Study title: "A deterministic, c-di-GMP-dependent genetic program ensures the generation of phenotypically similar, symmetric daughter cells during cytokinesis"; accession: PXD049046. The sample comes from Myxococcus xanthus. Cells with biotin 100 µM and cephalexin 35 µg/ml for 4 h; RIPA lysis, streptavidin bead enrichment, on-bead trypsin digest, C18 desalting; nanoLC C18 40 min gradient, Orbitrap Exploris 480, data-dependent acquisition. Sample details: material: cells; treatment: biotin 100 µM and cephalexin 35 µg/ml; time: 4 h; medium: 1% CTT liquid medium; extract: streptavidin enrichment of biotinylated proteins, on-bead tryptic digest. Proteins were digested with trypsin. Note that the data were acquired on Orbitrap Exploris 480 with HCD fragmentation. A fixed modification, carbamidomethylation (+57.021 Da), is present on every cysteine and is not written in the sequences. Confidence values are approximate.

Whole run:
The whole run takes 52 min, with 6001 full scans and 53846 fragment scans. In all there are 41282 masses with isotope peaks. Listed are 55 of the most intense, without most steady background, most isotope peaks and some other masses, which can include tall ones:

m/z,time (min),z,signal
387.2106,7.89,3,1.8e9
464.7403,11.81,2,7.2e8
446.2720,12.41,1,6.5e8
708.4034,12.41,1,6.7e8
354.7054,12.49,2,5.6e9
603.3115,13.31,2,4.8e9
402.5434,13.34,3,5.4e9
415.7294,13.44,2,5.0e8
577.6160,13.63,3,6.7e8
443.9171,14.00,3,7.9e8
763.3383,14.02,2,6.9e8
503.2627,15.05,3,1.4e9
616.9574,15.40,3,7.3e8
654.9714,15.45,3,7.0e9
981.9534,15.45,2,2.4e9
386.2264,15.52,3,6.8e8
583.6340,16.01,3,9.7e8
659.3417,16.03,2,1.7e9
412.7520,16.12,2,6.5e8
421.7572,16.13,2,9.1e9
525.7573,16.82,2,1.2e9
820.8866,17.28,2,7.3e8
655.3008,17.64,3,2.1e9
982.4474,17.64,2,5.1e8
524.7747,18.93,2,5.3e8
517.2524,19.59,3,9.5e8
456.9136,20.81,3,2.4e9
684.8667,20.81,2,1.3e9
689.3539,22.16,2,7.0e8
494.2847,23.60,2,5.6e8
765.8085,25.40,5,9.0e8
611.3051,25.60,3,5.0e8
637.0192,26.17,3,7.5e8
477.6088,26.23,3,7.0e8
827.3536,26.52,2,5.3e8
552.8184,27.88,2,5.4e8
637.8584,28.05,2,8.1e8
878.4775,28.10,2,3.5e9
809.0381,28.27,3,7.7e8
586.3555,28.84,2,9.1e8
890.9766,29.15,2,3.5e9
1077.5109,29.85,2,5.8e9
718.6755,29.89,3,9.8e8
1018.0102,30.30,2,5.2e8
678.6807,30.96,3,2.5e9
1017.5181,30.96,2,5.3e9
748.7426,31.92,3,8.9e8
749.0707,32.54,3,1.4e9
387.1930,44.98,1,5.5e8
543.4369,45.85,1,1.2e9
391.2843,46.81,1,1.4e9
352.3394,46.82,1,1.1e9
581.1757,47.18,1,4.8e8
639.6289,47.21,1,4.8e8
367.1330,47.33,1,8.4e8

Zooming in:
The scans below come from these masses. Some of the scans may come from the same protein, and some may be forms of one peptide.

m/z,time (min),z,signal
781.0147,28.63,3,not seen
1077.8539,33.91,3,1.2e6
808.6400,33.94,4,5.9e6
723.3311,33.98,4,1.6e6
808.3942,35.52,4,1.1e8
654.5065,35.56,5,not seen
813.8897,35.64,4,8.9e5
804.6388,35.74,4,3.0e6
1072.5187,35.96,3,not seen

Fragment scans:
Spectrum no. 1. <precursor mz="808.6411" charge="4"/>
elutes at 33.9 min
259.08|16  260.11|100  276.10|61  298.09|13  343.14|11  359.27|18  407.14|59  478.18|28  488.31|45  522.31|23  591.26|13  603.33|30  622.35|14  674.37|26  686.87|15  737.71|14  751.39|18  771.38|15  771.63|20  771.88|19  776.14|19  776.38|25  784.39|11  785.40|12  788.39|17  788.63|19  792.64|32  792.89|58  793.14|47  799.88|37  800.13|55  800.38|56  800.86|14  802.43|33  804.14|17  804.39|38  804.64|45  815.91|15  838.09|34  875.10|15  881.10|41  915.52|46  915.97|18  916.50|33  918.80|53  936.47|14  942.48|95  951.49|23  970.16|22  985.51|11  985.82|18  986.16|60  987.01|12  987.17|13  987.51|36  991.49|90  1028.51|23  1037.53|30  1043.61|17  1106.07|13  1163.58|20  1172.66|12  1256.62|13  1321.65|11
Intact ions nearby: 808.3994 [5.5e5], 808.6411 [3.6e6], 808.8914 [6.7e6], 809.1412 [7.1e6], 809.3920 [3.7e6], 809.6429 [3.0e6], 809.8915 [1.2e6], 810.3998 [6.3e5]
Peak labels:
359.27  y3
488.31  y4
603.33  y5
674.37  y6
802.43  y7
915.52  y8
1043.61  y9
522.31  y9 2+
1172.66  y10
622.35  y11 2+
686.87  y12 2+
751.39  y13 2+
815.91  y14 2+
915.97  y16 2+
951.49  y17 2+
987.01  y18 2+
1037.53  y19 2+
1106.07  y20 2+
737.71  y20 3+
1163.58  y21 2+
1256.62  y23 2+
838.09  y23 3+
881.10  y24 3+
918.80  y25 3+
942.48  y26 3+
986.16  y27 3+
771.88  y28 4+
276.10  b2
407.14  b3
478.18  b4
591.26  b5
785.40  y7-NH3
259.08  b2-NH3
343.14  b3-CH4SO
792.64  parent-CH4SO 4+
804.14  parent-H2O 4+
804.39  parent-NH3 4+
260.11  internal-QM
792.89  parent-CH4SO 4+ 13C
793.14  parent-CH4SO 4+ 13C2
804.64  parent-NH3 4+ 13C
Best candidate: M[Oxidation]QMALESVDHTAASIEEEAEKIQAN[Deamidated]ELVK
Estimated probability: 75%
Alternatives: MQM[Oxidation]ALESVDHTAASIEEEAEKIQAN[Deamidated]ELVK, 20%
The site of the modification is ambiguous.
Protein: PspA/IM30 family protein (HNV28_16250, A0A7Y4HL97)

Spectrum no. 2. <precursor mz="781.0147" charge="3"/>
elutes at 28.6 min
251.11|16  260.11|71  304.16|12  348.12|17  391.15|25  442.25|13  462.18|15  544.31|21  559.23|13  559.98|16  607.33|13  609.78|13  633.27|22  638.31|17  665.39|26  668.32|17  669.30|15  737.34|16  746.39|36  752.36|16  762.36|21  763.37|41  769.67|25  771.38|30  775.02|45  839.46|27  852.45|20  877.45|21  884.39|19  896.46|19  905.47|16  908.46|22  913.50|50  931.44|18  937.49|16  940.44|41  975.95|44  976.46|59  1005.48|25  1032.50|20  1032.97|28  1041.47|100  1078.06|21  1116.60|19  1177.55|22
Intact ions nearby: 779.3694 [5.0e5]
Peak labels:
1005.48  y9
1177.55  y11
940.44  y17 2+
975.95  y18 2+
1041.47  y19 2+
737.34  y20 3+
260.11  b2
391.15  b3
462.18  b4
633.27  b11 2+
1032.97  y19-NH3 2+
775.02  parent-H2O 3+
976.46  y18 2+ 13C
Best candidate: MQMALESVDHTAASIEEEAEK plus a sodium ion in place of a proton (+21.982 Da), site not determined
Estimated probability: 40%
Protein: PspA/IM30 family protein (HNV28_16250, A0A7Y4HL97), if the peptide is right

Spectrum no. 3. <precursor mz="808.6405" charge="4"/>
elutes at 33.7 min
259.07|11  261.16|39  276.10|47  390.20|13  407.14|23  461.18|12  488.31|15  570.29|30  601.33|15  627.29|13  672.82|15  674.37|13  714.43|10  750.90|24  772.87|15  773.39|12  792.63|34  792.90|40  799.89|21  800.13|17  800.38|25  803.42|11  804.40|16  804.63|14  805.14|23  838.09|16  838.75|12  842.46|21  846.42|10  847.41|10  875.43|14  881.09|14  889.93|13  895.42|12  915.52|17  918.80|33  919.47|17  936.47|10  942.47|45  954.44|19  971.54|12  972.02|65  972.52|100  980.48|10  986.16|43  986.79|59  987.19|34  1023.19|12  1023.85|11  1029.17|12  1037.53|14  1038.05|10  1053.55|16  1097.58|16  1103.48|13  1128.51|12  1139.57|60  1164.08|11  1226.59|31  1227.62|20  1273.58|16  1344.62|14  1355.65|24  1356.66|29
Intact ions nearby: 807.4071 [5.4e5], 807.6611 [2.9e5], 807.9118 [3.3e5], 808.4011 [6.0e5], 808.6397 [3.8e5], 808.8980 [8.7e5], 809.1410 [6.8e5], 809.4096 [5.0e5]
Peak labels:
488.31  y4
674.37  y6
915.52  y8
1037.53  y19 2+
838.09  y23 3+
881.09  y24 3+
918.80  y25 3+
942.47  y26 3+
986.16  y27 3+
276.10  b2
407.14  b3
1029.17  b28 3+
259.07  b2-NH3
Best candidate: M[Oxidation]QMALESVDHTAASIEEEAEKIQAN[Deamidated]ELVK
Estimated probability: 70%
Alternatives: MQM[Oxidation]ALESVDHTAASIEEEAEKIQAN[Deamidated]ELVK, 10%
The site of the modification is ambiguous.
Protein: PspA/IM30 family protein (HNV28_16250, A0A7Y4HL97), if the peptide is right

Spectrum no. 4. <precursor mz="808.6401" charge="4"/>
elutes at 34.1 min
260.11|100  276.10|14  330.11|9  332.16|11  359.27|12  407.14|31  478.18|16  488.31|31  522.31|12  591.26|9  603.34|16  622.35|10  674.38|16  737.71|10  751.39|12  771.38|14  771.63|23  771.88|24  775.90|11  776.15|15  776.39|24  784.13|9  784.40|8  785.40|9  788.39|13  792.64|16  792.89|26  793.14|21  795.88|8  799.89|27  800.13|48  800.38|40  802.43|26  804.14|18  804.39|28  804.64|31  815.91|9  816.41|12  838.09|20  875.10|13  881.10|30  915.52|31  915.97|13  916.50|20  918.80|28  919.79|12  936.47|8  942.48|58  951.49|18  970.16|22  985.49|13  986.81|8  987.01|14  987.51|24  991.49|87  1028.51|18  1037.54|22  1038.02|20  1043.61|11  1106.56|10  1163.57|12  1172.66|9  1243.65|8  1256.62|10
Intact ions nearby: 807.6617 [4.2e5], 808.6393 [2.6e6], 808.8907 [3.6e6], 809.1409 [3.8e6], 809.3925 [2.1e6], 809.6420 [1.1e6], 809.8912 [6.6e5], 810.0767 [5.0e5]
Peak labels:
359.27  y3
488.31  y4
603.34  y5
674.38  y6
802.43  y7
915.52  y8
1043.61  y9
522.31  y9 2+
1172.66  y10
622.35  y11 2+
751.39  y13 2+
815.91  y14 2+
915.97  y16 2+
951.49  y17 2+
987.01  y18 2+
1037.54  y19 2+
737.71  y20 3+
1163.57  y21 2+
1256.62  y23 2+
838.09  y23 3+
881.10  y24 3+
918.80  y25 3+
942.48  y26 3+
991.49  y27 3+
260.11  b2
407.14  b3
478.18  b4
591.26  b5
785.40  y7-NH3
792.64  parent-CH4SO 4+
804.14  parent-H2O 4+
804.39  parent-NH3 4+
276.10  internal-QM[Oxidation]
332.16  internal-M[Oxidation]AL
792.89  parent-CH4SO 4+ 13C
793.14  parent-CH4SO 4+ 13C2
804.64  parent-NH3 4+ 13C
816.41  y14 2+ 13C
987.51  y18 2+ 13C
Best candidate: MQM[Oxidation]ALESVDHTAASIEEEAEKIQAN[Deamidated]ELVK
Estimated probability: 65%
Alternatives: M[Oxidation]QMALESVDHTAASIEEEAEKIQAN[Deamidated]ELVK, 30%
The site of the modification is ambiguous.
Protein: PspA/IM30 family protein (HNV28_16250, A0A7Y4HL97)

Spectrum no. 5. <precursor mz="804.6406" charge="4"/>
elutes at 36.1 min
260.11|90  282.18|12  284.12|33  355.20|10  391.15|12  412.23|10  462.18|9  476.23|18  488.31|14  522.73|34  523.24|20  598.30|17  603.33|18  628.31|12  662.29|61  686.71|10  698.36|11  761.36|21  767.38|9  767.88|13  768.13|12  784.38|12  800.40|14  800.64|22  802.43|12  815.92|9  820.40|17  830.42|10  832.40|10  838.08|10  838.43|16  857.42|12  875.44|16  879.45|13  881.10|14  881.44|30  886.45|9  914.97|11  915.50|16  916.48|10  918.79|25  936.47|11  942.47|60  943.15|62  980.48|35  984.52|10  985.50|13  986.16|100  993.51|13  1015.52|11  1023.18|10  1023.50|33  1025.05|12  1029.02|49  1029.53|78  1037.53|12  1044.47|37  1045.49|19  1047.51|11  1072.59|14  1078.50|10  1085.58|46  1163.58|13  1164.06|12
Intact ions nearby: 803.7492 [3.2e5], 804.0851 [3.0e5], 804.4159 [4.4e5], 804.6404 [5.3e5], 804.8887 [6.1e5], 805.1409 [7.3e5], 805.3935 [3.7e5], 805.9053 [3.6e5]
Peak labels:
488.31  y4
603.33  y5
802.43  y7
815.92  y14 2+
1037.53  y19 2+
1163.58  y21 2+
838.08  y23 3+
881.10  y24 3+
918.79  y25 3+
942.47  y26 3+
986.16  y27 3+
260.11  b2
391.15  b3
462.18  b4
1029.02  y19-NH3 2+
784.38  b15-H2O 2+
800.40  parent-NH3 4+
800.64  parent-NH3 4+ 13C
881.44  y24 3+ 13C
Best candidate: MQMALESVDHTAASIEEEAEKIQAN[Deamidated]ELVK
Estimated probability: 85%
Protein: PspA/IM30 family protein (HNV28_16250, A0A7Y4HL97)

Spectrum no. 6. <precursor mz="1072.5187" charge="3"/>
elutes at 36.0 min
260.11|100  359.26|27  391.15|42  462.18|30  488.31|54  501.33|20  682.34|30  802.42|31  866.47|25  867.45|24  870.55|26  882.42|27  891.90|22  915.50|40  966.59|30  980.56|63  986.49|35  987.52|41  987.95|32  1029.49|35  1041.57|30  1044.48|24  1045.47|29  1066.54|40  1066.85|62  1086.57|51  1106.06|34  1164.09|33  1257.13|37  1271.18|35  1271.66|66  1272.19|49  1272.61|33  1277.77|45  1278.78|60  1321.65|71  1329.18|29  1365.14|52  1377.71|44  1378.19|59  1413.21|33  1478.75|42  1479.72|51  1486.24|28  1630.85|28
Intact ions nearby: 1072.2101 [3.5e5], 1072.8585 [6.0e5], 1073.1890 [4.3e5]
The same neutral mass as scan 5, in a different charge state and at about the same time. Shared peaks include scan 5's b2, b3, b4, y4 and y7.
Peak labels:
359.26  y3
488.31  y4
802.42  y7
915.50  y8
1106.06  y20 2+
1377.71  y25 2+
1413.21  y26 2+
1478.75  y27 2+
260.11  b2
391.15  b3
462.18  b4
1066.54  parent-H2O 3+
1066.85  parent-NH3 3+
Best candidate: MQMALESVDHTAASIEEEAEKIQAN[Deamidated]ELVK
Estimated probability: 85%
Protein: PspA/IM30 family protein (HNV28_16250, A0A7Y4HL97)

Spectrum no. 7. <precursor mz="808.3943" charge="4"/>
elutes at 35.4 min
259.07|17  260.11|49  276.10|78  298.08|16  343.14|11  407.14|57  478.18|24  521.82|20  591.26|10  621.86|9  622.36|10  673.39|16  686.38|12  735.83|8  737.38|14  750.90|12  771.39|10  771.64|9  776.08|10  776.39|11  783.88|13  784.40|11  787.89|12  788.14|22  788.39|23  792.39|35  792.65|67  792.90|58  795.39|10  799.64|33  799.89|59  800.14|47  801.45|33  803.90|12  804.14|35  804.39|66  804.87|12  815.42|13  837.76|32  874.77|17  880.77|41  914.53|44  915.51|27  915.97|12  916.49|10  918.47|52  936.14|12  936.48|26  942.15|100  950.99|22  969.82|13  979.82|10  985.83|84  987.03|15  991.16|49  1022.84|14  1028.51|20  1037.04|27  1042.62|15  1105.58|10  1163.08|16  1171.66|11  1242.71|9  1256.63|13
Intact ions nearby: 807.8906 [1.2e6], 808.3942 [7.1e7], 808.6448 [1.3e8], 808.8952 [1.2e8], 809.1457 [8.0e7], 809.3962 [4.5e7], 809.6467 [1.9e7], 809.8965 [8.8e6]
Peak labels:
673.39  y6
801.45  y7
914.53  y8
1042.62  y9
521.82  y9 2+
1171.66  y10
1242.71  y11
621.86  y11 2+
686.38  y12 2+
750.90  y13 2+
815.42  y14 2+
950.99  y17 2+
1037.04  y19 2+
1105.58  y20 2+
737.38  y20 3+
1163.08  y21 2+
837.76  y23 3+
880.77  y24 3+
918.47  y25 3+
942.15  y26 3+
985.83  y27 3+
1028.51  y28 3+
771.64  y28 4+
276.10  b2
407.14  b3
478.18  b4
591.26  b5
343.14  b3-CH4SO
735.83  b14-H2O 2+
792.39  parent-CH4SO 4+
803.90  parent-H2O 4+
804.14  parent-NH3 4+
260.11  internal-QM
622.36  y11 2+ 13C
792.65  parent-CH4SO 4+ 13C
792.90  parent-CH4SO 4+ 13C2
804.39  parent-NH3 4+ 13C
Best candidate: M[Oxidation]QMALESVDHTAASIEEEAEKIQANELVK
Estimated probability: 50%
Alternatives: MQM[Oxidation]ALESVDHTAASIEEEAEKIQANELVK, 50%
The site of the modification is ambiguous.
Protein: PspA/IM30 family protein (HNV28_16250, A0A7Y4HL97)

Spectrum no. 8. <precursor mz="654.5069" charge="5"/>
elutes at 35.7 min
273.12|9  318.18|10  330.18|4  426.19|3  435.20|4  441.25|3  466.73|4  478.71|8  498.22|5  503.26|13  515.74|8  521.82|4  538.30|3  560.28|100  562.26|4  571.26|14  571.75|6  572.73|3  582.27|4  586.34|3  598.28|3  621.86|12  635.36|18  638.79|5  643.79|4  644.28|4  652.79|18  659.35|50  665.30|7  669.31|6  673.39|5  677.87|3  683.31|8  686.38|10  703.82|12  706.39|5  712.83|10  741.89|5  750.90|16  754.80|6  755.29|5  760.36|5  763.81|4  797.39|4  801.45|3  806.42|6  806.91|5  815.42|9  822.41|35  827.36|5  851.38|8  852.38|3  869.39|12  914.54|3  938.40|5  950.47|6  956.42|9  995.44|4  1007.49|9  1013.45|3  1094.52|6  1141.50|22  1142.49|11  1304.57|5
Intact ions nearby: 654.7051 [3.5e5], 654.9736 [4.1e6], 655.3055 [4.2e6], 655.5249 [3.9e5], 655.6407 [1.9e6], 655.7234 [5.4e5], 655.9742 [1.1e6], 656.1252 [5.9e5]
Peak labels:
673.39  y6
801.45  y7
914.54  y8
521.82  y9 2+
586.34  y10 2+
621.86  y11 2+
686.38  y12 2+
750.90  y13 2+
815.42  y14 2+
763.81  b14 2+
677.87  y12-NH3 2+
741.89  y13-H2O 2+
806.42  y14-H2O 2+
806.91  y14-NH3 2+
754.80  b14-H2O 2+
755.29  b14-NH3 2+
Best candidate: MQM[Oxidation]ALESVDHTAASIEEEAEKIQANELVK with a calcium ion in place of two protons (+37.947 Da); the site is not settled
Estimated probability: 25%
Alternatives: M[Oxidation]QMALESVDHTAASIEEEAEKIQANELVK with a calcium ion in place of two protons (+37.947 Da) (unlocalised), 15%
The site of the modification is ambiguous.
Protein: PspA/IM30 family protein (HNV28_16250, A0A7Y4HL97), if the peptide is right

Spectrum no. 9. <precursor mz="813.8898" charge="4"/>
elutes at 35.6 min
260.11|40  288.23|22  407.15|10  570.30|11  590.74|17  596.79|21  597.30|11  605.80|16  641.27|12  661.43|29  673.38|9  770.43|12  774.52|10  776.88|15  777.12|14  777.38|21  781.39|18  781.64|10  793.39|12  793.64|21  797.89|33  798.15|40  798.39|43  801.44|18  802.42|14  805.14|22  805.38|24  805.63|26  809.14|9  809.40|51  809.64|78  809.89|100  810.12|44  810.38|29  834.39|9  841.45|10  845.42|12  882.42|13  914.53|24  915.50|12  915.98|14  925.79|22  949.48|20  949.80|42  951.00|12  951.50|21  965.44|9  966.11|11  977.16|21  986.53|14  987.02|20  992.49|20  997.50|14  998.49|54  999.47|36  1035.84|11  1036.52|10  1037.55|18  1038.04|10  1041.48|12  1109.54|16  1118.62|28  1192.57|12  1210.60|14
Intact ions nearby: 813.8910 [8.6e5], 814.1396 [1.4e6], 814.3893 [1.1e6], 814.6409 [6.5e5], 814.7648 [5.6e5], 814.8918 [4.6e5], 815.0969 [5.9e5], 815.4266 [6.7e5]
Peak labels:
673.38  y6
801.44  y7
914.53  y8
915.50  y16 2+
951.00  y17 2+
986.53  y18 2+
925.79  y25 3+
949.48  y26 3+
998.49  y27 3+
260.11  b2
407.15  b3
590.74  b10 2+
641.27  b11 2+
965.44  b26 3+
797.89  parent-CH4SO 4+
809.40  parent-H2O 4+
809.64  parent-NH3 4+
798.15  parent-CH4SO 4+ 13C
798.39  parent-CH4SO 4+ 13C2
809.89  parent-NH3 4+ 13C
951.50  y17 2+ 13C
987.02  y18 2+ 13C
Best candidate: MQM[Oxidation]ALESVDHTAASIEEEAEKIQANELVK + a sodium ion in place of a proton (+21.982 Da) (site open)
Estimated probability: 40%
Protein: PspA/IM30 family protein (HNV28_16250, A0A7Y4HL97), if the peptide is right

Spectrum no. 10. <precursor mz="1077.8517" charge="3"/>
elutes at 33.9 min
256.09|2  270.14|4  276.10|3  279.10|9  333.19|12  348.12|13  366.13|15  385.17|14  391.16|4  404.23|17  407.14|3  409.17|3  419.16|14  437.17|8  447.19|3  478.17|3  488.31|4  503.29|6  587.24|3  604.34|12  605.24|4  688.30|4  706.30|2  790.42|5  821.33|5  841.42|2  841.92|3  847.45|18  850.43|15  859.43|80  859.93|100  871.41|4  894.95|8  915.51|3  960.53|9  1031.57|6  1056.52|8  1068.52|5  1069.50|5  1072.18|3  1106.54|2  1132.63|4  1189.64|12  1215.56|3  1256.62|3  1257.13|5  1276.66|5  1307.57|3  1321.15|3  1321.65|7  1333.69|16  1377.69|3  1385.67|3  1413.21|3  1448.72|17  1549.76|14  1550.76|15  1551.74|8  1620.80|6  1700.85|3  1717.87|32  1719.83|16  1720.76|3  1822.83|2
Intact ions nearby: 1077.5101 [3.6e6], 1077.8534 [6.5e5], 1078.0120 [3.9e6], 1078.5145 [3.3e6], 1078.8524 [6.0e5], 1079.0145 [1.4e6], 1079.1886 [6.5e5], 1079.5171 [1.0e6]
Compared with scan 6, the neutral mass is about 16.00 Da heavier. Recurring here: that scan's y4, y8, y25 2+ and y26 2+. Moved by the same mass: that scan's b2 to 276.10, b3 to 407.14, b4 to 478.17.
Peak labels:
488.31  y4
915.51  y8
1256.62  y23 2+
1321.15  y24 2+
1377.69  y25 2+
1413.21  y26 2+
276.10  b2
407.14  b3
478.17  b4
1215.56  b22 2+
1056.52  parent-CH4SO 3+
1072.18  parent-NH3 3+
1321.65  y24 2+ 13C
Best candidate: M[Oxidation]QMALESVDHTAASIEEEAEKIQAN[Deamidated]ELVK
Estimated probability: 65%
Alternatives: MQM[Oxidation]ALESVDHTAASIEEEAEKIQAN[Deamidated]ELVK, 15%
The site of the modification is ambiguous.
Protein: PspA/IM30 family protein (HNV28_16250, A0A7Y4HL97), if the peptide is right

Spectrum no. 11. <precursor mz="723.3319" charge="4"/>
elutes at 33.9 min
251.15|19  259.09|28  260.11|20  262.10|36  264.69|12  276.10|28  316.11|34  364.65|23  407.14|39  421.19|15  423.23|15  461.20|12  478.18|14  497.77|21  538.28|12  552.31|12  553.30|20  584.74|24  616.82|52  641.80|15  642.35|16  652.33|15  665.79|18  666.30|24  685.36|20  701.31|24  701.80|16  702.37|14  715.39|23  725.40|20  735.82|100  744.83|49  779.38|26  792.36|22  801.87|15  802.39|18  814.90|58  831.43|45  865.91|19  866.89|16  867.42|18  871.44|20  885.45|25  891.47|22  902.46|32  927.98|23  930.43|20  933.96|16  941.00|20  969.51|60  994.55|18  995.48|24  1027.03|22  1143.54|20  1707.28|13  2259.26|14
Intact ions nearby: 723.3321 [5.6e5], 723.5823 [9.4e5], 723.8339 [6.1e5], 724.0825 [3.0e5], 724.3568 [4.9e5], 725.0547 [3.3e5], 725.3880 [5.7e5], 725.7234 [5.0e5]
Peak labels:
262.10  y2
461.20  y4
702.37  y6
831.43  y7
902.46  y8
276.10  b2
407.14  b3
478.18  b4
665.79  b12 2+
701.31  b13 2+
744.83  b14 2+
865.91  b16 2+
930.43  b17 2+
316.11  y3-NH3
685.36  y6-NH3
885.45  y8-NH3
735.82  b14-H2O 2+
792.36  b15-H2O 2+
666.30  b12 2+ 13C
Best candidate: M[Oxidation]QMALESVDHTAASIEEEAEKIQANE
Estimated probability: 55%
Alternatives: MQM[Oxidation]ALESVDHTAASIEEEAEKIQANE, 45%
The site of the modification is ambiguous.
Protein: PspA/IM30 family protein (HNV28_16250, A0A7Y4HL97)

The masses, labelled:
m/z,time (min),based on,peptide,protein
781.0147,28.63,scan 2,MQMALESVDHTAASIEEEAEK + a sodium ion in place of a proton (+21.982 Da) (site open) (only a guess),"PspA/IM30 family protein (A0A7Y4HL97), if the peptide is right"
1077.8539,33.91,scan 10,M[Oxidation]QMALESVDHTAASIEEEAEKIQAN[Deamidated]ELVK (uncertain),"PspA/IM30 family protein (A0A7Y4HL97), if the peptide is right"
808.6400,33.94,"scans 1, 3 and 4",M[Oxidation]QMALESVDHTAASIEEEAEKIQAN[Deamidated]ELVK (site uncertain),PspA/IM30 family protein (A0A7Y4HL97)
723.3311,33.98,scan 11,M[Oxidation]QMALESVDHTAASIEEEAEKIQANE (site uncertain),PspA/IM30 family protein (A0A7Y4HL97)
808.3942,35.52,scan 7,M[Oxidation]QMALESVDHTAASIEEEAEKIQANELVK (site uncertain),PspA/IM30 family protein (A0A7Y4HL97)
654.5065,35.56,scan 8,MQM[Oxidation]ALESVDHTAASIEEEAEKIQANELVK + a calcium ion in place of two protons (+37.947 Da) (site open) (only a guess),"PspA/IM30 family protein (A0A7Y4HL97), if the peptide is right"
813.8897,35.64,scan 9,MQM[Oxidation]ALESVDHTAASIEEEAEKIQANELVK with a sodium ion in place of a proton (+21.982 Da) (unlocalised) (only a guess),"PspA/IM30 family protein (A0A7Y4HL97), if the peptide is right"
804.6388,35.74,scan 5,MQMALESVDHTAASIEEEAEKIQAN[Deamidated]ELVK,PspA/IM30 family protein (A0A7Y4HL97)
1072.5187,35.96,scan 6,MQMALESVDHTAASIEEEAEKIQAN[Deamidated]ELVK,PspA/IM30 family protein (A0A7Y4HL97)

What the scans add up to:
- Scans 1, 4, 5, 6, 7 and 11: 2 peptides of PspA/IM30 family protein (HNV28_16250, A0A7Y4HL97). These scans cover residues 184-212 of its 245 residues. Scans 2, 3, 8, 9 and 10 may belong here too.